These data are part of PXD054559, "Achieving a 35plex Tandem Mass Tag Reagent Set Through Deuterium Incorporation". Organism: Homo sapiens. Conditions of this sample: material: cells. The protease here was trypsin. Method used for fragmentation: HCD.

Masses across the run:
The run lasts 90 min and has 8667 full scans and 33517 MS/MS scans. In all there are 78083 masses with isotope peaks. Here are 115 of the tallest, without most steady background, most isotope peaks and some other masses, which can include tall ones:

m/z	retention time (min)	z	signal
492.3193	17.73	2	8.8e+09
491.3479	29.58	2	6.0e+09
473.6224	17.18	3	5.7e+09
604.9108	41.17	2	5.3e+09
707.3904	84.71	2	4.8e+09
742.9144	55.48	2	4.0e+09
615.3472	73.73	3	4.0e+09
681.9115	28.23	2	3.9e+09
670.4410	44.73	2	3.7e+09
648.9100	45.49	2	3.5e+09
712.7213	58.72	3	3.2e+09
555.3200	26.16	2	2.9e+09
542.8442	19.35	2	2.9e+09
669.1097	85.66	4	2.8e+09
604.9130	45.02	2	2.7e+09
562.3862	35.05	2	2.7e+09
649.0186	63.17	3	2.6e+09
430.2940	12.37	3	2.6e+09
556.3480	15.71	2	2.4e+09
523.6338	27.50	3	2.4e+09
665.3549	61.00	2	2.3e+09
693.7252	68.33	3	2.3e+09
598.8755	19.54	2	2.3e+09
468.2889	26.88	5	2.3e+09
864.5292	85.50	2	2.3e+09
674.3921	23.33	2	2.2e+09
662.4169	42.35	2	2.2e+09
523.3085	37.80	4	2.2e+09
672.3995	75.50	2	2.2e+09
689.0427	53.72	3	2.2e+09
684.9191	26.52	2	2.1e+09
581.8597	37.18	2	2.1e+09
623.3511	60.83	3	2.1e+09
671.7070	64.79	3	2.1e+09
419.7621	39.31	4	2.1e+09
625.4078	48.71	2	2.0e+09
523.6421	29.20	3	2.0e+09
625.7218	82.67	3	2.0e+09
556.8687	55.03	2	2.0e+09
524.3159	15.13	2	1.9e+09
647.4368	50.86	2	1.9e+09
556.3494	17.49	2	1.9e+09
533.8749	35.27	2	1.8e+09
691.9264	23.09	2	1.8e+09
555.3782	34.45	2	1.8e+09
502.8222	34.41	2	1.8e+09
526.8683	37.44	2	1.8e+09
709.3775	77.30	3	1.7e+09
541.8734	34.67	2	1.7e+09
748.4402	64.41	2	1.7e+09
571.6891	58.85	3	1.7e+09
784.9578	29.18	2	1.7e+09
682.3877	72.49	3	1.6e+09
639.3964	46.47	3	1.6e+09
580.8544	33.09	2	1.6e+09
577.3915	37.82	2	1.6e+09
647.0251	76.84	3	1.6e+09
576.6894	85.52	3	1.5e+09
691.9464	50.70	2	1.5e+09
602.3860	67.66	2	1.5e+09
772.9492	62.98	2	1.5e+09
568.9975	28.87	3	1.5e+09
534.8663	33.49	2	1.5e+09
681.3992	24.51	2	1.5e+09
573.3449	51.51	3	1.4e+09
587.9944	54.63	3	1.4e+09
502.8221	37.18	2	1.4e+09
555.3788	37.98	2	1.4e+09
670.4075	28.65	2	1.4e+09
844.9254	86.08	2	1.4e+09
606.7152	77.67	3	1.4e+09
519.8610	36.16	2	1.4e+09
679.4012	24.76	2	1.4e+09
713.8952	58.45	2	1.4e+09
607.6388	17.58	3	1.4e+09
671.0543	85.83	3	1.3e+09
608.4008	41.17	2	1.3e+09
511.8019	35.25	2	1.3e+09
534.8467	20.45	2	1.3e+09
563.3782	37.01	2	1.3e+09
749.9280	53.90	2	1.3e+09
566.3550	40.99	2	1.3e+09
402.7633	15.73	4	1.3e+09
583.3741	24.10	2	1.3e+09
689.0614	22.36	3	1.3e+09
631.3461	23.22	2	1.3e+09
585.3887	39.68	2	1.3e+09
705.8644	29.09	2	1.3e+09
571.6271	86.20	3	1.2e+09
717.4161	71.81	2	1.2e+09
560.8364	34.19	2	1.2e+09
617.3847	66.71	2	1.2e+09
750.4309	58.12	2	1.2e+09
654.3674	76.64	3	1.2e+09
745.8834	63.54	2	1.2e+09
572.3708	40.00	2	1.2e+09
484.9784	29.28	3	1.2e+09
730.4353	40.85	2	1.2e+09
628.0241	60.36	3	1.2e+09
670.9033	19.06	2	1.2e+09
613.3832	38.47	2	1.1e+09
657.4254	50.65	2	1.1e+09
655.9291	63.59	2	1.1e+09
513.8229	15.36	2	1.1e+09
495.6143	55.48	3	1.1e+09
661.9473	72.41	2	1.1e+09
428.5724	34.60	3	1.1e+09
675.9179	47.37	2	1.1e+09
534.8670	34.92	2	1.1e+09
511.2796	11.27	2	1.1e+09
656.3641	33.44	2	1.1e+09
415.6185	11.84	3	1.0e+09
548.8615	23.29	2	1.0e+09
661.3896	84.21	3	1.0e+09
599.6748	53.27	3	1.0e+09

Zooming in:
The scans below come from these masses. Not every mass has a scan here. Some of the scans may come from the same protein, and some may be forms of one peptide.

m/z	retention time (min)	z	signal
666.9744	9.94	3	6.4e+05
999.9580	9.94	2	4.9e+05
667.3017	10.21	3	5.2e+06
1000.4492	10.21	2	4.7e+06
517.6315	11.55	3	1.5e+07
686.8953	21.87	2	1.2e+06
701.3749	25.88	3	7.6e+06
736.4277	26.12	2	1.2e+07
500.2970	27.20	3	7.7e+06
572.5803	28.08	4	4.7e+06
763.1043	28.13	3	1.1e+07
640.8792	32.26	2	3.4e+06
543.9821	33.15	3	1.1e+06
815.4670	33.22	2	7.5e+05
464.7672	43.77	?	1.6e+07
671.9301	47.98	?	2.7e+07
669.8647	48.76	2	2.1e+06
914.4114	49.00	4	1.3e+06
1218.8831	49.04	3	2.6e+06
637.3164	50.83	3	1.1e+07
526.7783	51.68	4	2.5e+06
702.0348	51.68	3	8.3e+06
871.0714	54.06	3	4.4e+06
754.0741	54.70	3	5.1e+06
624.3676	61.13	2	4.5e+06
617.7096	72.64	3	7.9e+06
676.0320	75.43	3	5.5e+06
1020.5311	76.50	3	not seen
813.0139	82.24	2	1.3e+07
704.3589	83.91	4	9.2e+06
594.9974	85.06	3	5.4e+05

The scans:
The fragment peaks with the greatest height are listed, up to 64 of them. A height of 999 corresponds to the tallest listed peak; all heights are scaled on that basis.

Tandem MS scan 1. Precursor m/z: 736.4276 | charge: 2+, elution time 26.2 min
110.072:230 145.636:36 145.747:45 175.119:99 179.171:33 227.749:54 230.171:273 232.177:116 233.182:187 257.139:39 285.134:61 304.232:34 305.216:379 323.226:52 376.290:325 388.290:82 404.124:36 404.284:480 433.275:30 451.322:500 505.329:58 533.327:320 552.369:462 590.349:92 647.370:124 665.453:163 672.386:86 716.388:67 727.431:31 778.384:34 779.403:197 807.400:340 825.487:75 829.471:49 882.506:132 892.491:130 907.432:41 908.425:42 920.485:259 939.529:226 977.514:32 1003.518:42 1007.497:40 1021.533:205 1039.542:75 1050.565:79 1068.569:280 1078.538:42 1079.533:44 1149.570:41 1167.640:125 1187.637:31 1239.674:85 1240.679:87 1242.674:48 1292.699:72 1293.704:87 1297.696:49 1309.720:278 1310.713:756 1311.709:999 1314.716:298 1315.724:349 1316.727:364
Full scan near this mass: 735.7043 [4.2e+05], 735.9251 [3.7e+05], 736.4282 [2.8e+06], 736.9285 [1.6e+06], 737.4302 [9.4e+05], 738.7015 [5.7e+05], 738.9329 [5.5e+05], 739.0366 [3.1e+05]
Ranked matches:
* [+304.2071]-VEGGC[+57.0215]LTK[+304.2071] (uncertain, 50%)
* [+304.2071]-VEGGC[+57.0215]ITK[+304.2071] (uncertain, 50%)
Peak annotations (top candidate): 451.322 (y1); 404.284 (b1); 552.369 (y2); 305.216 (whole tag); 807.400 (b5); 376.290 (a1); 533.327 (b2); 1068.569 (y7); 920.485 (b6); 939.529 (y6); 1021.533 (b7); 779.403 (a5); 665.453 (y3); 882.506 (y5); 892.491 (a6); 647.370 (b4); 590.349 (b3); 1050.565 (y7-H2O); 825.487 (y4); 505.329 (a2); 1003.518 (b7-H2O); 404.124 (EGGC[+57.0215] internal)

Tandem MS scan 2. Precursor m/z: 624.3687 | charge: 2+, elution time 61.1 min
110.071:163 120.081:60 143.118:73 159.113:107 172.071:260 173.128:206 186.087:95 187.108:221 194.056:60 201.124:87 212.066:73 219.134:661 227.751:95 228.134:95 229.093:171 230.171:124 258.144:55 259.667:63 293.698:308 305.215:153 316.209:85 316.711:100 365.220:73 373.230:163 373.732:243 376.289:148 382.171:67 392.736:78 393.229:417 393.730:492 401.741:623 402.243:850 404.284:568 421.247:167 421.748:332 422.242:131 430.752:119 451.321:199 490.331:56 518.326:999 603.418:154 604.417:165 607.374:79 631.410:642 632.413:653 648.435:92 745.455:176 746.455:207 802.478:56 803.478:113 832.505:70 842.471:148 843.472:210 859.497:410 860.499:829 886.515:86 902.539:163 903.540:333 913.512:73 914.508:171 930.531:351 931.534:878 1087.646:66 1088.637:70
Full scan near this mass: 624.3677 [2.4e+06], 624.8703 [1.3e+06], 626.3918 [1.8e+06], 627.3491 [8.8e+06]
Ranked matches:
* [+304.2071]-VNINGGAVSL (secure, 99%)
Peak annotations: 518.326 (b2); 219.134 (y2); 631.410 (b3); 404.284 (b1); 859.497 (b6); 930.531 (b7); 745.455 (b4); 229.093 (NGG internal); 902.539 (a7); 603.418 (a3); 305.215 (whole tag); 376.289 (a1); 842.471 (b6-NH3); 228.134 (GAV internal); 186.087 (GGA internal); 201.124 (y2-H2O); 913.512 (b7-NH3); 802.478 (b5); 490.331 (a2); 258.144 (AVS internal)

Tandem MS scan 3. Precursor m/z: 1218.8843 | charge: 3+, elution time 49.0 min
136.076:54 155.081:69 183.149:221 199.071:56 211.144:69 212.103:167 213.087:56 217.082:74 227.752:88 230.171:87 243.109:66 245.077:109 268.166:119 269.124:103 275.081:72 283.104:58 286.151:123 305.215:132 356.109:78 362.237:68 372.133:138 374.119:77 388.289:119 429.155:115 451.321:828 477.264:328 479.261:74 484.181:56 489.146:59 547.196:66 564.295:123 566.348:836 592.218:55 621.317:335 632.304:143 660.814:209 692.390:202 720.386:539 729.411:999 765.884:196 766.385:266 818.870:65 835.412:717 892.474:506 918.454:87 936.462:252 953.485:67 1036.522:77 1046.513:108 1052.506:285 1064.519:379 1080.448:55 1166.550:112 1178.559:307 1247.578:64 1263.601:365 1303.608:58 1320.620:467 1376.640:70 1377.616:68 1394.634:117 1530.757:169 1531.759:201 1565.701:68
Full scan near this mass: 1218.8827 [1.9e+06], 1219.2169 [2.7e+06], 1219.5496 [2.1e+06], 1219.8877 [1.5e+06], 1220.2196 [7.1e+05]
Ranked matches:
* [+304.2071]-GDSGVDTQNSEGNADEEDPLGPNC[+57.0215]YYDK[+304.2071] (secure, 99%)
Peak annotations: 729.411 (y3); 566.348 (y2); 451.321 (y1); 835.412 (b6); 720.386 (b5); 892.474 (y4); 1320.620 (y8); 1064.519 (b8); 1263.601 (y7); 621.317 (b4); 477.264 (b2); 1178.559 (b9); 1052.506 (y5); 766.385 (y10^2 13C); 936.462 (b7); 183.149 (PL-CO internal); 660.814 (y8^2); 692.390 (a5); 1531.759 (y10 13C); 765.884 (y10^2); 1530.757 (y10); 212.103 (PN internal); 632.304 (y7^2); 372.133 (PNC[+57.0215] internal); 305.215 (whole tag); 564.295 (b3); 268.166 (PLG internal); 1394.634 (b11); 429.155 (GPNC[+57.0215] internal); 1166.550 (y6); 245.077 (DE internal); 1046.513 (b8-H2O); 269.124 (GPN internal); 918.454 (b7-H2O); 356.109 (DEE-H2O internal); 374.119 (DEE internal); 1036.522 (a8); 479.261 (PLGPN internal); 217.082 (DT internal); 275.081 (NC[+57.0215] internal); 211.144 (PL internal); 155.081 (GP internal); 1377.616 (b11-NH3); 362.237 (b1); 1565.701 (b13); 243.109 (QN internal); 1247.578 (b10-H2O); 489.146 (DEED internal); 1303.608 (y8-NH3); 199.071 (DT-H2O internal); 213.087 (DP internal); 136.076 (immonium Y)

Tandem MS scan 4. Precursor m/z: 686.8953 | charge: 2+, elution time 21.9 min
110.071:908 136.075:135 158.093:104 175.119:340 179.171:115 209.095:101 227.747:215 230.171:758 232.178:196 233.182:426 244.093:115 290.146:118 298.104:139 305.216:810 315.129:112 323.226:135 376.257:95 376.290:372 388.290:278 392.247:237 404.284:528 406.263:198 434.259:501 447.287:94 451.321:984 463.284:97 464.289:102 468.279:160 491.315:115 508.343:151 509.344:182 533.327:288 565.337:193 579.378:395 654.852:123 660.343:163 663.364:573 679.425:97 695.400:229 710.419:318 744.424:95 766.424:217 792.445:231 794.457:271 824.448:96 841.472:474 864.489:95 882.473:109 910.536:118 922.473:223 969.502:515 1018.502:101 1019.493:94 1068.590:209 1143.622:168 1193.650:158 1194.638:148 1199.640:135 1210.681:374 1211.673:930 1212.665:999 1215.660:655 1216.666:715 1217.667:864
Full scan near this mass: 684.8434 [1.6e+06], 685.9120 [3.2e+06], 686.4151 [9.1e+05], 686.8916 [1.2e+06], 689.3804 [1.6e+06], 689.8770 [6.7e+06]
Ranked matches:
* [+304.2071]-VSGDMQK[+304.2071] (secure, 98%)
Peak annotations: 451.321 (y1); 305.216 (whole tag); 663.364 (b4); 404.284 (b1); 969.502 (y6); 579.378 (y2); 376.290 (a1); 710.419 (y3); 922.473 (b6); 491.315 (b2); 882.473 (y5)

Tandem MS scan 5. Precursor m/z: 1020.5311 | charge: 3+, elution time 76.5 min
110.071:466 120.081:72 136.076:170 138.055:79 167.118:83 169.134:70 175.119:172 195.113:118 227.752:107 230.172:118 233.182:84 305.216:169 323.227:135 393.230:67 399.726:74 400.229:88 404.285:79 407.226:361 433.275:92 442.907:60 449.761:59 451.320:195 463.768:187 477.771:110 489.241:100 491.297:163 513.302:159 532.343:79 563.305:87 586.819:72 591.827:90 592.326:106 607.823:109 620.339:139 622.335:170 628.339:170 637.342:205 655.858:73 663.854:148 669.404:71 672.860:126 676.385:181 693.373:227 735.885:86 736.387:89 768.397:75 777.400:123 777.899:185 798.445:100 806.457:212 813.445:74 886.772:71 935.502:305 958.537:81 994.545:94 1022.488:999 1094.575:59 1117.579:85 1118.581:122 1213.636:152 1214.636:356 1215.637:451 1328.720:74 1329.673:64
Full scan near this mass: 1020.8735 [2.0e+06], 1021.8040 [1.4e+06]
Ranked matches:
* [+304.2071]-QVHEVGLDGTETYLPPLSMSQNLAR (probable, 90%)
Peak annotations: 110.071 (immonium H); 777.899 (b12-NH3^2 13C); 175.119 (y1); 136.076 (immonium Y); 305.216 (whole tag); 1213.636 (y11); 620.339 (b9^2); 777.400 (b12-NH3^2); 477.771 (b6^2); 592.326 (b8^2 13C); 798.445 (b4); 433.275 (b1); 591.827 (b8^2); 736.387 (y13-H2O^2); 532.343 (b2); 399.726 (b4^2); 669.404 (b3)

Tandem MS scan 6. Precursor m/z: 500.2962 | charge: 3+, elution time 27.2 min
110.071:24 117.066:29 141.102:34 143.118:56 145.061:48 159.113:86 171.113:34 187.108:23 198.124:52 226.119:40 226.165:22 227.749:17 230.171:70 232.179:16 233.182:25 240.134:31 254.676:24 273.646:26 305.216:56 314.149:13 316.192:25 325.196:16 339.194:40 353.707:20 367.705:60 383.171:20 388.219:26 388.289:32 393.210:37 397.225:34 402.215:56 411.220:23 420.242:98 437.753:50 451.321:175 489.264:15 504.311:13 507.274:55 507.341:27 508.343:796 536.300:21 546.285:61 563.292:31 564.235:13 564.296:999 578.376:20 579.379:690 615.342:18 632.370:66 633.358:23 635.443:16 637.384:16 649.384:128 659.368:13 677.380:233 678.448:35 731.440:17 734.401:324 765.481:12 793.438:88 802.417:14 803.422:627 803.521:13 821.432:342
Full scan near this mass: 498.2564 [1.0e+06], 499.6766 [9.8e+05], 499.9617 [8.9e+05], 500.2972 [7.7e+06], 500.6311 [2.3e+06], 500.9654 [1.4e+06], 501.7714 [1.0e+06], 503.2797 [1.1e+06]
Ranked matches:
* [+304.2071]-DSGIGSVAGK[+304.2071] (secure, 99%)
Peak annotations: 564.296 (b3); 508.343 (y2); 579.379 (y3); 803.422 (b6-H2O); 821.432 (b6); 734.401 (b5); 677.380 (b4); 451.321 (y1); 649.384 (a4); 420.242 (b1); 793.438 (a6); 159.113 (SV-CO internal); 546.285 (b3-H2O); 143.118 (GI-CO internal); 305.216 (whole tag); 507.274 (b2); 145.061 (SG internal); 678.448 (y4); 171.113 (GI internal); 117.066 (SG-CO internal); 254.676 (y2^2); 187.108 (SV internal); 226.165 (y1^2); 536.300 (a3); 489.264 (b2-H2O); 659.368 (b4-H2O); 765.481 (y5)

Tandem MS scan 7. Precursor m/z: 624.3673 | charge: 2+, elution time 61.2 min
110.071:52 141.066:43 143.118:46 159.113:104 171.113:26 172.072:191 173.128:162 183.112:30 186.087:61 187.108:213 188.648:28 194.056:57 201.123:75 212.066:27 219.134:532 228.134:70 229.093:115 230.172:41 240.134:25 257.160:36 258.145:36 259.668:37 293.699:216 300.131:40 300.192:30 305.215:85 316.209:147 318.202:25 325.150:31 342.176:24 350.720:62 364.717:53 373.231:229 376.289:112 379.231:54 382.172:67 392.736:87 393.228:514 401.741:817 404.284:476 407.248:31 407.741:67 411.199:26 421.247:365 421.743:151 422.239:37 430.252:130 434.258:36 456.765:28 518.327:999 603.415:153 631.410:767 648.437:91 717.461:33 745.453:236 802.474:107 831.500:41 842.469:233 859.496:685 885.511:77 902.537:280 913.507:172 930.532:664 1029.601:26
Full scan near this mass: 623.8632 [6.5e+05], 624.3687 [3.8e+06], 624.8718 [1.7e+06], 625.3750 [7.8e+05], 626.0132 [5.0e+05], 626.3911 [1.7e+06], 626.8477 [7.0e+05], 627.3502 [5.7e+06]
Same precursor as scan 2 and at about the same time. Shared peaks include that scan's b1, b2, b3, b4, b5, b6, b7 and y2.
Ranked matches:
* [+304.2071]-VNINGGAVSL (secure, 99%)
Peak annotations: 518.327 (b2); 631.410 (b3); 859.496 (b6); 930.532 (b7); 219.134 (y2); 404.284 (b1); 902.537 (a7); 745.453 (b4); 842.469 (b6-NH3); 187.108 (VS internal); 172.072 (NG internal); 913.507 (b7-NH3); 603.415 (a3); 229.093 (NGG internal); 376.289 (a1); 802.474 (b5); 159.113 (VS-CO internal); 305.215 (whole tag); 201.123 (y2-H2O); 228.134 (NI internal); 186.087 (GGA internal); 143.118 (AV-CO internal); 831.500 (a6); 300.131 (NGGA internal); 258.145 (AVS internal); 717.461 (a4); 300.192 (y3-H2O); 1029.601 (b8); 171.113 (AV internal); 240.134 (AVS-H2O internal); 318.202 (y3); 342.176 (NIN internal)

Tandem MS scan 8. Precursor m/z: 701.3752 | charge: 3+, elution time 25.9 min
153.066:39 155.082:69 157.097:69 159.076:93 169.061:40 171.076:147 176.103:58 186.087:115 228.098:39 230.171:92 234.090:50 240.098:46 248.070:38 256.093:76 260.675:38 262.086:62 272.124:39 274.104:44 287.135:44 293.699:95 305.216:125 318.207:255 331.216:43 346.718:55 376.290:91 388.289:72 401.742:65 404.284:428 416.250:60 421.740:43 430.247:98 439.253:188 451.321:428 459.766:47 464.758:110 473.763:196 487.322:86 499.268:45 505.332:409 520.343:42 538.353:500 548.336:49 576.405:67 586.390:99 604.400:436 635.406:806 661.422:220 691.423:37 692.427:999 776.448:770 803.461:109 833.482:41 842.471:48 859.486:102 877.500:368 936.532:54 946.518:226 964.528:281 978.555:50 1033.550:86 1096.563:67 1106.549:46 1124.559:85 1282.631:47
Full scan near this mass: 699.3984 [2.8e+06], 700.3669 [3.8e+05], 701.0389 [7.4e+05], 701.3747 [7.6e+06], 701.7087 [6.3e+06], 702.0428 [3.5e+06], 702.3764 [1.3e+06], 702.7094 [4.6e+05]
Ranked matches:
* [+304.2071]-VTVGDTSC[+57.0215]TGQGPSK[+304.2071] (probable, 90%)
* [+304.2071]-VTVGDTSC[+57.0215]GTQGPSK[+304.2071] (outside chance, 5%)
Peak annotations (top candidate): 692.427 (y4); 635.406 (y3); 776.448 (b5); 538.353 (y2); 604.400 (b3); 404.284 (b1); 451.321 (y1); 505.332 (b2); 877.500 (b6); 964.528 (b7); 318.207 (y3^2); 946.518 (b7-H2O); 661.422 (b4); 305.216 (whole tag); 186.087 (GQ internal); 803.461 (y5-NH3); 859.486 (b6-H2O); 586.390 (b3-H2O); 159.076 (TG internal); 376.290 (a1); 487.322 (b2-H2O); 1124.559 (b8); 256.093 (GDT-H2O internal); 157.097 (VG internal); 155.082 (GP internal); 576.405 (a3); 1096.563 (a8); 401.742 (y5-H2O^2); 262.086 (C[+57.0215]T internal); 346.718 (y4^2); 936.532 (a7); 234.090 (C[+57.0215]T-CO internal); 978.555 (y7); 1282.631 (b10); 1106.549 (b8-H2O); 274.104 (GDT internal); 287.135 (TGQ internal); 520.343 (y2-H2O); 272.124 (VGD internal); 248.070 (SC[+57.0215] internal); 260.675 (y2-H2O^2)

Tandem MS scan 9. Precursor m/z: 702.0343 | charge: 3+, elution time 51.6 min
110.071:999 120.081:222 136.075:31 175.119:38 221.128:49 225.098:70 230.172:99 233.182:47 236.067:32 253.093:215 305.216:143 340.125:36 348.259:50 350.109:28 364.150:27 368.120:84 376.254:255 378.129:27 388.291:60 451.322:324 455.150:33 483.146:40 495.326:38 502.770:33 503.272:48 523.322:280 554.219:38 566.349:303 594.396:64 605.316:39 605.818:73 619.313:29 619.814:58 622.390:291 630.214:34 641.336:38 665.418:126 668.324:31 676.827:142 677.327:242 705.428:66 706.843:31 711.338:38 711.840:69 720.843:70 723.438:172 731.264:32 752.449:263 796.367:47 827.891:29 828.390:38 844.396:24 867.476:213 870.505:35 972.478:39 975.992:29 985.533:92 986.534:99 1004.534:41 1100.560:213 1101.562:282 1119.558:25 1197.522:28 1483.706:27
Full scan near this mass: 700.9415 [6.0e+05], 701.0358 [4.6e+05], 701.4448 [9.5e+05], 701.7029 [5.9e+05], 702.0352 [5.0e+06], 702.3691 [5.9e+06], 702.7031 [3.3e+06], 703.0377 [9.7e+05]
Ranked matches:
* [+304.2071]-AFVTFDDHDSVDK[+304.2071] (secure, 99%)
Peak annotations: 110.071 (immonium H); 451.322 (y1); 566.349 (y2); 622.390 (b3); 1101.562 (y7-H2O); 523.322 (b2); 752.449 (y4); 376.254 (b1); 120.081 (immonium F); 253.093 (DH internal); 867.476 (y5); 1100.560 (b7); 723.438 (b4); 305.216 (whole tag); 676.827 (b9^2); 665.418 (y3); 986.534 (y6-H2O); 985.533 (b6); 368.120 (DDH internal); 225.098 (DH-CO internal); 705.428 (b4-H2O); 594.396 (a3); 348.259 (a1); 1004.534 (y6); 483.146 (DDHD internal); 711.338 (b10-H2O^2); 495.326 (a2); 340.125 (HDS internal); 870.505 (b5); 502.770 (y6^2); 455.150 (DHDS internal); 619.313 (b8^2); 378.129 (FDD internal); 364.150 (TFD internal); 1119.558 (y7)

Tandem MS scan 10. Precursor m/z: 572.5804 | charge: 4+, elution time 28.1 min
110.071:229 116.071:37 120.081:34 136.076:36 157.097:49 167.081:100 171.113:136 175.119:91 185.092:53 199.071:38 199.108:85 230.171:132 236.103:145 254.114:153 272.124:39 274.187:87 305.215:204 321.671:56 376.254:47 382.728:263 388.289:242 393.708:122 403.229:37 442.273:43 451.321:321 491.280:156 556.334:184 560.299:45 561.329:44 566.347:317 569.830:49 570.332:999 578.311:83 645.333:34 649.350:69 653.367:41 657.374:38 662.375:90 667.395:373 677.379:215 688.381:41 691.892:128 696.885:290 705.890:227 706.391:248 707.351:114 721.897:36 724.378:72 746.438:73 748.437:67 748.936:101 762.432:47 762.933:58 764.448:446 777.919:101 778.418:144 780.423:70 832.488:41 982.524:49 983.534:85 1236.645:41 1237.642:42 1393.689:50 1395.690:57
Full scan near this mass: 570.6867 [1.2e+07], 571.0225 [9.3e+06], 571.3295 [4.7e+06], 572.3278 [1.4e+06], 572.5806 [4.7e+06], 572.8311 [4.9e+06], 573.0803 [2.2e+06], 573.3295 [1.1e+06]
Ranked matches:
* [+304.2071]-ADSEK[+304.2071]PSSIPTDK[+304.2071] (secure, 99%)
Peak annotations: 570.332 (b5^2); 764.448 (y4); 667.395 (y3); 451.321 (y1); 566.347 (y2); 696.885 (b8-H2O^2); 382.728 (y4^2); 706.391 (b8^2 13C); 705.890 (b8^2); 305.215 (whole tag); 491.280 (b2); 254.114 (PSS-H2O internal); 171.113 (PT-CO internal); 707.351 (b4); 167.081 (PS-H2O internal); 662.375 (b7^2); 199.108 (PT internal); 578.311 (b3); 746.438 (y4-H2O); 762.933 (b9^2 13C); 185.092 (PS internal); 157.097 (PS-CO internal); 376.254 (b1); 762.432 (b9^2); 560.299 (b3-H2O); 561.329 (b5-H2O^2); 653.367 (b7-H2O^2); 272.124 (PSS internal)

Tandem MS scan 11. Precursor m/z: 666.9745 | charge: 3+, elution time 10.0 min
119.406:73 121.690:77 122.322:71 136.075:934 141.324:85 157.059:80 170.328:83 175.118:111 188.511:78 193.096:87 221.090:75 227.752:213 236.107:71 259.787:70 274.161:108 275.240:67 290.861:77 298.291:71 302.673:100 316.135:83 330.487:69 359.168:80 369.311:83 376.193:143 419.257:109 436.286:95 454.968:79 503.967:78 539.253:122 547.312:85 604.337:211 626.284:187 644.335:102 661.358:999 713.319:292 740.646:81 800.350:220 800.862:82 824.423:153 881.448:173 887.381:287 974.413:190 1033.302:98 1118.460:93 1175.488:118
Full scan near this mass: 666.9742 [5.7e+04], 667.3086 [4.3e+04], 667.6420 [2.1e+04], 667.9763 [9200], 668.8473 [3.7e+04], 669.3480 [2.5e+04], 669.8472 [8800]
Ranked matches:
* [+304.2071]-NQGGYGGSSSSSSYGSGR (secure, 99%)
Peak annotations: 661.358 (b4); 136.075 (immonium Y); 713.319 (y7); 887.381 (y9); 800.350 (y8); 604.337 (b3); 974.413 (y10); 626.284 (y6); 881.448 (b6); 824.423 (b5); 376.193 (y4); 539.253 (y5); 1175.488 (y13); 175.118 (y1); 419.257 (b1); 644.335 (b4-NH3); 1118.460 (y12); 193.096 (GY-CO internal); 547.312 (b2); 359.168 (y4-NH3); 221.090 (GY internal)

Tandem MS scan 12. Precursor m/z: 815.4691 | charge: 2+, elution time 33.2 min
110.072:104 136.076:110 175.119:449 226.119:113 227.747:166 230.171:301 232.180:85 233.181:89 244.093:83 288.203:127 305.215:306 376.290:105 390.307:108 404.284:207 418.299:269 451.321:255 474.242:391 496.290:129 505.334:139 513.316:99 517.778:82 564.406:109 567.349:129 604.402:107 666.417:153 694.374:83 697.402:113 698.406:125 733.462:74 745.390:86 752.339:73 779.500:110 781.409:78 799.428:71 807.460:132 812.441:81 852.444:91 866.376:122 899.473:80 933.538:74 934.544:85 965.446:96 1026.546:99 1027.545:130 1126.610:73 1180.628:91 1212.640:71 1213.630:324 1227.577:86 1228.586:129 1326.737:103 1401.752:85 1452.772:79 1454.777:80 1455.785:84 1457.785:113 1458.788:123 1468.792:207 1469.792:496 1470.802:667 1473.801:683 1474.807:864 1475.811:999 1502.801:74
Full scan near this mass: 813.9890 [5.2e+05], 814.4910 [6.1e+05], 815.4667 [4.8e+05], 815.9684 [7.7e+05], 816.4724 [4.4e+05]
Ranked matches:
* [+304.2071]-LSVQSNPSPQLR (secure, 99%)
Peak annotations: 175.119 (y1); 305.215 (whole tag); 418.299 (b1); 505.334 (b2); 496.290 (y4-NH3); 288.203 (y2); 697.402 (y6); 390.307 (a1); 604.402 (b3); 513.316 (y4); 1026.546 (y9); 934.544 (b6 13C); 933.538 (b6); 1212.640 (y11)

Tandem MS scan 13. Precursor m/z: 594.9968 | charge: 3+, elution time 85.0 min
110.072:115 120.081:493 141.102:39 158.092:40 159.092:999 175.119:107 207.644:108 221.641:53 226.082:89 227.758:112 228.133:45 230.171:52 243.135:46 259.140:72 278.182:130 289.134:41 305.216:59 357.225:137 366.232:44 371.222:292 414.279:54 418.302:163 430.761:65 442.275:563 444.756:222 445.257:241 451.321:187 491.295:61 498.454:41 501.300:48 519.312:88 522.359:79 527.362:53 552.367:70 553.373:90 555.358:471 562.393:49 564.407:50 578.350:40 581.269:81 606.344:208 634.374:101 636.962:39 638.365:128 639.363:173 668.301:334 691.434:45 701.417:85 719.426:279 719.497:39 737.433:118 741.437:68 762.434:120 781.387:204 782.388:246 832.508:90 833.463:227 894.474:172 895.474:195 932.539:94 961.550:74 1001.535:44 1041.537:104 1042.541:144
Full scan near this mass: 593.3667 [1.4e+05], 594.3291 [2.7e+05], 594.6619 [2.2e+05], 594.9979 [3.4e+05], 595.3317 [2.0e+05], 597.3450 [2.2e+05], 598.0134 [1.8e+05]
Ranked matches:
* [+304.2071]-HLWFLISSMSTR at M+1 (secure, 99%)
Peak annotations: 159.092 (immonium W); 442.275 (b1); 120.081 (immonium F); 555.358 (b2); 668.301 (y6); 371.222 (b3^2); 782.388 (y7 13C); 445.257 (b4^2 13C); 444.756 (b4^2); 781.387 (y7); 895.474 (y8 13C); 894.474 (y8); 1042.541 (y9 13C); 278.182 (b2^2); 110.072 (immonium H); 175.119 (y1); 1041.537 (y9); 581.269 (y5); 259.140 (y2-NH3); 741.437 (b3); 305.216 (whole tag); 414.279 (a1); 527.362 (a2); 221.641 (b1^2); 501.300 (b5^2); 158.092 (y1-NH3)

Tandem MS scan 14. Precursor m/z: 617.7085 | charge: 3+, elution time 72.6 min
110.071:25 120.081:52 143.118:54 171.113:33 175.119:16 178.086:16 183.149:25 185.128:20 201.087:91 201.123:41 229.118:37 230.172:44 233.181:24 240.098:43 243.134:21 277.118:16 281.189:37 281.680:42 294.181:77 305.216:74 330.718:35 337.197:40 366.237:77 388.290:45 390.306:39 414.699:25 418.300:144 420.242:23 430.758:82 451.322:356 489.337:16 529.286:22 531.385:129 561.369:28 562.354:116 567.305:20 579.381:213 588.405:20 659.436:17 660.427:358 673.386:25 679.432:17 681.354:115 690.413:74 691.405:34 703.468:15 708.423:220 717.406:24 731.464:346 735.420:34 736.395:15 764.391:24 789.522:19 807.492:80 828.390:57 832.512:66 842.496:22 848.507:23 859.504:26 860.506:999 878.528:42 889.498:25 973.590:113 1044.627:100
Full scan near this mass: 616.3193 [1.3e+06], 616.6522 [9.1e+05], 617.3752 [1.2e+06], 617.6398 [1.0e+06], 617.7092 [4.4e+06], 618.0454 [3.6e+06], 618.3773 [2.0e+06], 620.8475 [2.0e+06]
Ranked matches:
* [+304.2071]-ILEAELAVEQK[+304.2071] (secure, 99%)
Peak annotations: 860.506 (b5); 660.427 (b3); 451.322 (y1); 731.464 (b4); 708.423 (y3); 579.381 (y2); 418.300 (b1); 531.385 (b2); 562.354 (y2-NH3); 973.590 (b6); 1044.627 (b7); 201.087 (EA internal); 807.492 (y4); 690.413 (y3-H2O); 305.216 (whole tag); 832.512 (a5); 143.118 (AV-CO internal); 281.680 (y2-NH3^2); 878.528 (y5); 201.123 (VE-CO internal); 390.306 (a1); 229.118 (VE internal); 171.113 (AV internal); 561.369 (y2-H2O); 842.496 (b5-H2O); 243.134 (LE internal); 185.128 (LA internal); 703.468 (a4)

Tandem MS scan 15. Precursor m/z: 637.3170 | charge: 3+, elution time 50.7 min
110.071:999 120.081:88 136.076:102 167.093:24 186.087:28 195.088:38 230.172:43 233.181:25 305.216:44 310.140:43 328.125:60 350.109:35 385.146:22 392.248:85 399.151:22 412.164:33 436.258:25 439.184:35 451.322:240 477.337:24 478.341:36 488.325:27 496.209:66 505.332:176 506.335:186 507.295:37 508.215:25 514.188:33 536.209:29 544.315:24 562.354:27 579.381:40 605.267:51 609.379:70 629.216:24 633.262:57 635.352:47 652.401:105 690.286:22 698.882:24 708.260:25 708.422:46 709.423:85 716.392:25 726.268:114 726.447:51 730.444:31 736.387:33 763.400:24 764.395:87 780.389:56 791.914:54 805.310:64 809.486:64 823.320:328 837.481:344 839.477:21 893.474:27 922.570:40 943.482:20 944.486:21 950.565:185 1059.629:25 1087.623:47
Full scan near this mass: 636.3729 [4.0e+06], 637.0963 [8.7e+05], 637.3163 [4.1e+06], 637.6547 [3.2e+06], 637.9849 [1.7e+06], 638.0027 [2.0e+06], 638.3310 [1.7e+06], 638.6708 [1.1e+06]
Ranked matches:
* [+304.2071]-SLFGQLHPPDEGHGD (secure, 99%)
Peak annotations: 110.071 (immonium H); 837.481 (b5); 823.320 (y8); 950.565 (b6); 505.332 (b2); 726.268 (y7); 652.401 (b3); 120.081 (immonium F); 709.423 (b4); 392.248 (b1); 805.310 (y8-H2O); 809.486 (a5); 328.125 (y3); 633.262 (PPDEGH internal); 791.914 (b12^2); 1087.623 (b7); 305.216 (whole tag); 310.140 (PPD internal); 922.570 (a6); 195.088 (GH internal); 439.184 (PPDE internal); 514.188 (y5); 412.164 (y8^2); 536.209 (PDEGH internal); 186.087 (GQ internal); 1059.629 (a7); 708.260 (y7-H2O); 477.337 (a2); 763.400 (b11^2); 167.093 (GH-CO internal); 698.882 (b10^2); 544.315 (b7^2); 629.216 (y6); 385.146 (y4); 399.151 (PDEG internal)

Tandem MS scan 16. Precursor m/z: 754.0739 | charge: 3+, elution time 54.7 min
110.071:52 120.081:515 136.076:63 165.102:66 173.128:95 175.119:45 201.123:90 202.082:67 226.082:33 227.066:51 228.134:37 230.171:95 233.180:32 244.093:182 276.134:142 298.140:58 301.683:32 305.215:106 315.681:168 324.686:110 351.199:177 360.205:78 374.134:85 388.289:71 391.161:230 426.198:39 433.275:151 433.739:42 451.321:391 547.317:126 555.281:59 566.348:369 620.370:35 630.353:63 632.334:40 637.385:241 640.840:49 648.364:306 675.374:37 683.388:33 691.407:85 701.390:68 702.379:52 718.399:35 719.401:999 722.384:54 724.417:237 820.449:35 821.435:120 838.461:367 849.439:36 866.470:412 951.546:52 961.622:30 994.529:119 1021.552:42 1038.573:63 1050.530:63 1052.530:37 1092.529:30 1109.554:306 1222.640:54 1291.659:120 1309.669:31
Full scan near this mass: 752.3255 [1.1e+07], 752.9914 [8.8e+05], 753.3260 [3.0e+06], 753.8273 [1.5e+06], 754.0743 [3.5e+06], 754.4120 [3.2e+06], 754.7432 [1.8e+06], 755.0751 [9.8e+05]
Ranked matches:
* [+304.2071]-QNTAFQDLSINSADK[+304.2071] (secure, 99%)
Peak annotations: 719.401 (b4); 120.081 (immonium F); 866.470 (b5); 451.321 (y1); 566.348 (y2); 838.461 (y5); 1109.554 (b7); 648.364 (b3); 637.385 (y3); 724.417 (y4); 391.161 (FQD internal); 244.093 (QD internal); 433.275 (b1); 276.134 (FQ internal); 547.317 (b2); 1291.659 (b9-H2O); 821.435 (y5-NH3); 994.529 (b6); 305.215 (whole tag); 173.128 (LS-CO internal); 201.123 (LS internal); 691.407 (a4); 701.390 (b4-H2O); 202.082 (NS internal); 630.353 (b3-H2O); 1038.573 (y7); 1222.640 (b8); 951.546 (y6); 702.379 (b4-NH3); 1021.552 (y7-NH3); 228.134 (IN internal); 849.439 (b5-NH3); 820.449 (y5-H2O); 620.370 (a3); 1309.669 (b9); 1092.529 (b7-NH3)

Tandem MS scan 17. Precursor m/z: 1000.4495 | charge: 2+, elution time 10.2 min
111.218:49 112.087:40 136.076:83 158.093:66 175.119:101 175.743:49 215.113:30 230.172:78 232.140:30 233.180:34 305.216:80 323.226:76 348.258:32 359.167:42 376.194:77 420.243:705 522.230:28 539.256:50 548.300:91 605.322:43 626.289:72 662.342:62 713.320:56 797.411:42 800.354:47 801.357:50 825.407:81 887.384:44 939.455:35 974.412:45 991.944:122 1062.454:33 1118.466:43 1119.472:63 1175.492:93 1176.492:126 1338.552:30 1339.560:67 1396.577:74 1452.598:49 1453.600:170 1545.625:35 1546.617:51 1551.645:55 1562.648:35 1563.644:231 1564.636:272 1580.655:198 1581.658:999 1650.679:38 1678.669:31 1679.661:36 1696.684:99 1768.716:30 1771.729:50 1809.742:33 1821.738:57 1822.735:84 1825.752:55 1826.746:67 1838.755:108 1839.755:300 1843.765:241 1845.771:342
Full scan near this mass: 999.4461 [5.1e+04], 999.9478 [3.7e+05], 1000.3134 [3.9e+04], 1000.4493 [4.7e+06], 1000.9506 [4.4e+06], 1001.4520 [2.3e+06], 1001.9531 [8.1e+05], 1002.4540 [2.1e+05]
Against scan 11, this peptide measures about 0.98 Da heavier. Shared peaks include that scan's y5, y6, y7, y8, y9, y10, y12 and y13. Moved by the same mass: scan 11's b1 to 420.243, b2 to 548.300, b3 to 605.322, b4 to 662.342, b5 to 825.407.
Ranked matches:
* [+304.2071]-N[+0.9840]QGGYGGSSSSSSYGSGR (secure, 99%)
Peak annotations: 420.243 (b1); 1564.636 (y17-NH3 13C); 1563.644 (y17-NH3); 1580.655 (y17); 1176.492 (y13 13C); 991.944 (parent-NH3^2); 175.119 (y1); 1175.492 (y13); 548.300 (b2); 136.076 (immonium Y); 825.407 (b5); 305.216 (whole tag); 376.194 (y4); 626.289 (y6); 158.093 (y1-NH3); 662.342 (b4); 713.320 (y7); 539.256 (y5); 1452.598 (y16); 800.354 (y8); 974.412 (y10); 887.384 (y9); 605.322 (b3); 1118.466 (y12); 797.411 (a5); 359.167 (y4-NH3); 112.087 (immonium R-NH3); 1562.648 (y17-H2O); 939.455 (b7); 1338.552 (y14); 232.140 (y2); 215.113 (y2-NH3); 522.230 (y5-NH3)

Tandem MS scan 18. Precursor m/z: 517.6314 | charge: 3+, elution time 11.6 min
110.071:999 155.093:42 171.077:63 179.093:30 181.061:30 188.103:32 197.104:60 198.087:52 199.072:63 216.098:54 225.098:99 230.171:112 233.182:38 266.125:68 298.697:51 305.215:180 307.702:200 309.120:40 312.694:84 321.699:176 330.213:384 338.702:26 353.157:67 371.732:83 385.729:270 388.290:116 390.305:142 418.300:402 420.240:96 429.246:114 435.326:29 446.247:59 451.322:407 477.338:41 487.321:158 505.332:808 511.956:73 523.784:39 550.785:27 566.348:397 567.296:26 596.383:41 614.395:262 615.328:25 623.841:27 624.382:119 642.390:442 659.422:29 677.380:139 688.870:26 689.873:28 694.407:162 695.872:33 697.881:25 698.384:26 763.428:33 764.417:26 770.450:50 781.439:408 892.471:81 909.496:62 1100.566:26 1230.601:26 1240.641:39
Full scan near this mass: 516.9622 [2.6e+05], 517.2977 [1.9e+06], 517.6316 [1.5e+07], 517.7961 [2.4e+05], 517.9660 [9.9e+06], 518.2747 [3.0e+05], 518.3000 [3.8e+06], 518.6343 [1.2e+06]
Ranked matches:
* [+304.2071]-ISHQSQDK[+304.2071] (secure, 99%)
Peak annotations: 110.071 (immonium H); 505.332 (b2); 642.390 (b3); 781.439 (y4); 451.322 (y1); 418.300 (b1); 566.348 (y2); 385.729 (b4^2); 614.395 (a3); 305.215 (whole tag); 321.699 (b3^2); 694.407 (y3); 487.321 (b2-H2O); 390.305 (a1); 677.380 (y3-NH3); 624.382 (b3-H2O); 429.246 (b5^2); 225.098 (SH internal); 420.240 (b5-H2O^2); 312.694 (b3-H2O^2); 892.471 (y5-NH3); 511.956 (parent-NH3^3); 266.125 (HQ internal); 353.157 (SHQ internal); 909.496 (y5); 197.104 (SH-CO internal); 446.247 (y5-H2O^2); 216.098 (QS internal); 198.087 (QS-H2O internal); 770.450 (b4); 477.338 (a2); 523.784 (y6^2); 763.428 (y4-H2O); 188.103 (QS-CO internal); 550.785 (b7^2); 567.296 (y7^2); 764.417 (y4-NH3); 338.702 (y3-H2O^2); 1100.566 (b7)

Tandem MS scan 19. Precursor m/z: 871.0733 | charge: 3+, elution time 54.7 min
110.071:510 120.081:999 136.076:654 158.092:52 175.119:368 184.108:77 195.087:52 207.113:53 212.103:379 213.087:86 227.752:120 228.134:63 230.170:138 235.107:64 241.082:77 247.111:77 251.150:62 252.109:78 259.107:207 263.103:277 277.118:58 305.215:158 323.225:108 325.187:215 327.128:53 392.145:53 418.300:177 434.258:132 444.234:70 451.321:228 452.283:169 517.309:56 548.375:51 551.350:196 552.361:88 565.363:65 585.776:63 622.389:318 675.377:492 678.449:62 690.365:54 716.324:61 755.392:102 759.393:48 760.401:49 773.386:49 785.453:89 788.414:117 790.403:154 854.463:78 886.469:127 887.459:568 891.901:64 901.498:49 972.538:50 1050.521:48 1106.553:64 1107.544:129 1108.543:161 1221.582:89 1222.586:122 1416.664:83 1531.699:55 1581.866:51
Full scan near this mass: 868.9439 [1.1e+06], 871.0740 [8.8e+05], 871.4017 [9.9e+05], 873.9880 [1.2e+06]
Ranked matches: no confident match

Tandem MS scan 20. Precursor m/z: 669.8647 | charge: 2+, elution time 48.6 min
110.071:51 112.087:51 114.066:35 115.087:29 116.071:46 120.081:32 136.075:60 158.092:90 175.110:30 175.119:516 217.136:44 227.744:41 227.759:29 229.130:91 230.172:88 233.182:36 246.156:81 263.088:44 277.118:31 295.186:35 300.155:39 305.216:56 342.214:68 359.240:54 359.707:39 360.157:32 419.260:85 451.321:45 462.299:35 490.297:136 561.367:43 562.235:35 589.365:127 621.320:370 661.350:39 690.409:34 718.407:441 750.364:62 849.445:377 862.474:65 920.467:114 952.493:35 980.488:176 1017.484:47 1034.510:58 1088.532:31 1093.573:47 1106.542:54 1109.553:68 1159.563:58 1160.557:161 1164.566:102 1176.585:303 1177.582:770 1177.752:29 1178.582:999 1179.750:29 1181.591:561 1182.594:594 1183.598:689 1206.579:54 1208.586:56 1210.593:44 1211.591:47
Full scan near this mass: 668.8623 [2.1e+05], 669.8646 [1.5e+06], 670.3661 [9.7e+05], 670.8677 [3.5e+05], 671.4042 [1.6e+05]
Ranked matches:
* [+304.2071]-NAVEMMIAR (secure, 99%)
Peak annotations: 175.119 (y1); 718.407 (b4); 849.445 (b5); 621.320 (y5); 980.488 (b6); 490.297 (b2); 589.365 (b3); 920.467 (y8); 229.130 (y2-NH3); 158.092 (y1-NH3); 419.260 (b1); 246.156 (y2); 342.214 (y3-NH3); 750.364 (y6); 305.216 (whole tag); 359.240 (y3); 112.087 (immonium R-NH3); 1093.573 (b7); 561.367 (a3); 661.350 (parent-NH3^2); 300.155 (AVE internal); 462.299 (a2); 952.493 (a6); 690.409 (a4); 360.157 (VEM internal)

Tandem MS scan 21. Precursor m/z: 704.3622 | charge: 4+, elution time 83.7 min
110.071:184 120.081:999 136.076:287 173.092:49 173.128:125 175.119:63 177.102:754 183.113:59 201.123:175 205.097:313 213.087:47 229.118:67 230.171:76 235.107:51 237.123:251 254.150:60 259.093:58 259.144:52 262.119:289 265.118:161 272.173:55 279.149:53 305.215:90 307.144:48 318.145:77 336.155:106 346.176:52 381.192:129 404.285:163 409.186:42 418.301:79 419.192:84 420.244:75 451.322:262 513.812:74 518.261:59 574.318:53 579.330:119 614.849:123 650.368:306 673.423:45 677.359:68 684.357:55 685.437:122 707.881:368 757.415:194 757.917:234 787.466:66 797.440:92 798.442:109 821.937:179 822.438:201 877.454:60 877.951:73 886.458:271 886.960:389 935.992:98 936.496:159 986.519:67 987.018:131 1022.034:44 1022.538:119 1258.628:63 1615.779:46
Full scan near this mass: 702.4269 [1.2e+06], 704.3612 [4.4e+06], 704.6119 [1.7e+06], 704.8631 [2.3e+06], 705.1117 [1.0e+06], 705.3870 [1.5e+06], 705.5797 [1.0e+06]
Ranked matches:
* GFGFVTYATVEEVDAAMNARPHK[+304.2071] (secure, 99%)
Peak annotations: 120.081 (immonium F); 177.102 (a2); 886.960 (y13^2 13C); 707.881 (y10^2); 205.097 (b2); 650.368 (y9^2); 262.119 (b3); 136.076 (immonium Y); 886.458 (y13^2); 451.322 (y1); 237.123 (TY-CO internal); 757.917 (y11^2 13C); 822.438 (y12^2 13C); 757.415 (y11^2); 110.071 (immonium H); 821.937 (y12^2); 201.123 (VT internal); 265.118 (TY internal); 936.496 (y14^2 13C); 987.018 (y15^2 13C); 381.192 (a4); 173.128 (VT-CO internal); 614.849 (y8^2); 685.437 (y3); 579.330 (y7^2); 336.155 (TYA internal); 935.992 (y14^2); 305.215 (whole tag); 318.145 (TYA-H2O internal); 513.812 (y6^2); 877.951 (y13-NH3^2); 986.519 (y15^2); 229.118 (VE internal); 877.454 (y13-H2O^2); 183.113 (VT-H2O internal); 259.093 (EE internal); 235.107 (YA internal); 173.092 (AT internal); 1022.034 (y16^2); 409.186 (b4)

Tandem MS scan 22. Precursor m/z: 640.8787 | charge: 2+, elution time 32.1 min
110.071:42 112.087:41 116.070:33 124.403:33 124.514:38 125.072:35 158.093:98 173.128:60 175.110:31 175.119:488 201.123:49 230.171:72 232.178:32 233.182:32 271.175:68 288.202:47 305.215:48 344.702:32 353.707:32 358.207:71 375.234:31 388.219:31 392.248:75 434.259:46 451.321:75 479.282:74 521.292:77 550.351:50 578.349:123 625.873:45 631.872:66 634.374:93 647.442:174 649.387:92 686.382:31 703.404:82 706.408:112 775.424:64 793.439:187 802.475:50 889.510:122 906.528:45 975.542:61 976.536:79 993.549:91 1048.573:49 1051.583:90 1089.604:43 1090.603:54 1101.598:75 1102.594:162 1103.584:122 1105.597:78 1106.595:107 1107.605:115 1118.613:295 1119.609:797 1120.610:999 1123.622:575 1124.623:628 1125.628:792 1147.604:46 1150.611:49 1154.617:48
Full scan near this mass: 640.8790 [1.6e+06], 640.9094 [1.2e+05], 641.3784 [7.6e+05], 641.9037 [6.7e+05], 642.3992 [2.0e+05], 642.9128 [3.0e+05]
Ranked matches:
* [+304.2071]-SSVAGSLSLR (secure, 99%)
Peak annotations: 175.119 (y1); 793.439 (b6); 578.349 (b3); 889.510 (y9); 706.408 (b5); 158.093 (y1-NH3); 649.387 (b4); 993.549 (b8); 703.404 (y7); 392.248 (b1); 479.282 (b2); 358.207 (y3-NH3); 271.175 (y2-NH3); 631.872 (parent-H2O^2); 775.424 (b6-H2O); 975.542 (b8-H2O); 802.475 (y8); 550.351 (a3); 305.215 (whole tag); 288.202 (y2); 906.528 (b7); 112.087 (immonium R-NH3); 375.234 (y3); 686.382 (y7-NH3)

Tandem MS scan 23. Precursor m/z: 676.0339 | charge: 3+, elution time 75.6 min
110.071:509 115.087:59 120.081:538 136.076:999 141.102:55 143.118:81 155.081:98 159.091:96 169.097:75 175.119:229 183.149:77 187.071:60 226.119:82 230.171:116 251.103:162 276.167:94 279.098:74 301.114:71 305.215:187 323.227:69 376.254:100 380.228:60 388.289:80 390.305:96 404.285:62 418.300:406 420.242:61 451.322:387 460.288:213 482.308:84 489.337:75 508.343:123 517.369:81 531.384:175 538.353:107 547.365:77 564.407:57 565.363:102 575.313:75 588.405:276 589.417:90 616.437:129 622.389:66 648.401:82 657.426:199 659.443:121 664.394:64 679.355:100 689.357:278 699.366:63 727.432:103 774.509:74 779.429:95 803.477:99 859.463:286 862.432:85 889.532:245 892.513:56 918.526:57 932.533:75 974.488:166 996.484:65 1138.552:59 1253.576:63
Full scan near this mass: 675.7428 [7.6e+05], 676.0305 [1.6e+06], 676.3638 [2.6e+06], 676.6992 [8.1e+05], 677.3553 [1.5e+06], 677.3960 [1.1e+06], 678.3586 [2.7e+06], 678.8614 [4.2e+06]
Ranked matches:
* [+304.2071]-LLGSVDYDGINDAITR (secure, 99%)
Peak annotations: 136.076 (immonium Y); 418.300 (b1); 859.463 (y8); 689.357 (y6); 588.405 (b3); 889.532 (b6); 175.119 (y1); 460.288 (y4); 657.426 (b4-H2O); 305.215 (whole tag); 531.384 (b2); 974.488 (y9); 251.103 (DY-CO internal); 390.305 (a1); 276.167 (y2); 575.313 (y5); 774.509 (b5); 279.098 (DY internal); 301.114 (NDA internal); 187.071 (DA internal)

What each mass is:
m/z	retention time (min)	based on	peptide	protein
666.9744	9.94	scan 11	[+304.2071]-NQGGYGGSSSSSSYGSGR	HNRNPA1 (or a close relative)
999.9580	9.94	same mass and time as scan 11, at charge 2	[+304.2071]-NQGGYGGSSSSSSYGSGR	HNRNPA1 (or a close relative)
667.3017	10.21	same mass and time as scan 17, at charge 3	[+304.2071]-N[+0.9840]QGGYGGSSSSSSYGSGR	HNRNPA1 (or a close relative)
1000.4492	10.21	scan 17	[+304.2071]-N[+0.9840]QGGYGGSSSSSSYGSGR	HNRNPA1 (or a close relative)
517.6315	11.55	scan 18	[+304.2071]-ISHQSQDK[+304.2071]	PHPT1
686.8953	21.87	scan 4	[+304.2071]-VSGDMQK[+304.2071]	PHPT1
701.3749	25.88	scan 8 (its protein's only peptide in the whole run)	[+304.2071]-VTVGDTSC[+57.0215]TGQGPSK[+304.2071]	TARBP2 (rests on one peptide)
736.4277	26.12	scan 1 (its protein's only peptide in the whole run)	[+304.2071]-VEGGC[+57.0215]LTK[+304.2071] (I or L uncertain)	TSPAN11 (or a close relative) (rests on one peptide)
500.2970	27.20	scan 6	[+304.2071]-DSGIGSVAGK[+304.2071]	KNL1
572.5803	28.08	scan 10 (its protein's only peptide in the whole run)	[+304.2071]-ADSEK[+304.2071]PSSIPTDK[+304.2071]	PLOD2 (rests on one peptide)
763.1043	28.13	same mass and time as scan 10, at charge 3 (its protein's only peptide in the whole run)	[+304.2071]-ADSEK[+304.2071]PSSIPTDK[+304.2071]	PLOD2 (rests on one peptide)
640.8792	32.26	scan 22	[+304.2071]-SSVAGSLSLR	TRIM37
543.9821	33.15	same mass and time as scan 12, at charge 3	[+304.2071]-LSVQSNPSPQLR	ZC3H11A (or a close relative)
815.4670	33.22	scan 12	[+304.2071]-LSVQSNPSPQLR	ZC3H11A (or a close relative)
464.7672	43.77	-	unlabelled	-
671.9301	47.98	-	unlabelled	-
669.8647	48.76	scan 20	[+304.2071]-NAVEMMIAR	TRIM37
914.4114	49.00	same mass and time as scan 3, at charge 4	[+304.2071]-GDSGVDTQNSEGNADEEDPLGPNC[+57.0215]YYDK[+304.2071]	LSM14A
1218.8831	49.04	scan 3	[+304.2071]-GDSGVDTQNSEGNADEEDPLGPNC[+57.0215]YYDK[+304.2071]	LSM14A
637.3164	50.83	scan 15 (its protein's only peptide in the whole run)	[+304.2071]-SLFGQLHPPDEGHGD	AATF (rests on one peptide)
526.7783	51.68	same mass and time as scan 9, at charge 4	[+304.2071]-AFVTFDDHDSVDK[+304.2071]	HNRNPA1 (or a close relative)
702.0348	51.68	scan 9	[+304.2071]-AFVTFDDHDSVDK[+304.2071]	HNRNPA1 (or a close relative)
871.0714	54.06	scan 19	unlabelled	-
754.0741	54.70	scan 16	[+304.2071]-QNTAFQDLSINSADK[+304.2071]	KNL1
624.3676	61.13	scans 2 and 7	[+304.2071]-VNINGGAVSL	ACAT1
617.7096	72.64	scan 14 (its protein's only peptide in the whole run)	[+304.2071]-ILEAELAVEQK[+304.2071]	RXRB (rests on one peptide)
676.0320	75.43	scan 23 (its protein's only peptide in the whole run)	[+304.2071]-LLGSVDYDGINDAITR	PIK3C2B (rests on one peptide)
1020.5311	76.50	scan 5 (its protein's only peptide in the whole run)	[+304.2071]-QVHEVGLDGTETYLPPLSMSQNLAR	MED17 (rests on one peptide)
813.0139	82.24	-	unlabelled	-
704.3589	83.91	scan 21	GFGFVTYATVEEVDAAMNARPHK[+304.2071]	HNRNPA1 (or a close relative)
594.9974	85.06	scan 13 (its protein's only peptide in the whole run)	[+304.2071]-HLWFLISSMSTR at M+1	UBE3C (rests on one peptide)

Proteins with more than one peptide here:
- Scans 4 and 18: 2 peptides of 14 kDa phosphohistidine phosphatase (PHPT1, Q9NRX4). These scans cover residues 60-66 and 79-86 of its 125 residues.
- Scans 6 and 16: 2 peptides of Outer kinetochore KNL1 complex subunit KNL1 (KNL1, Q8NG31). These scans cover residues 394-408 and 1719-1728 of its 2342 residues.
- Scans 9, 11, 17 and 21: 3 peptides of Heterogeneous nuclear ribonucleoprotein A1 (HNRNPA1, P09651). These scans cover residues 56-78, 149-161 and 353-370 of its 372 residues. Each could also come from a close relative.
- Scans 20 and 22: 2 peptides of E3 ubiquitin-protein ligase TRIM37 (TRIM37, O94972). These scans cover residues 184-192 and 766-775 of its 964 residues.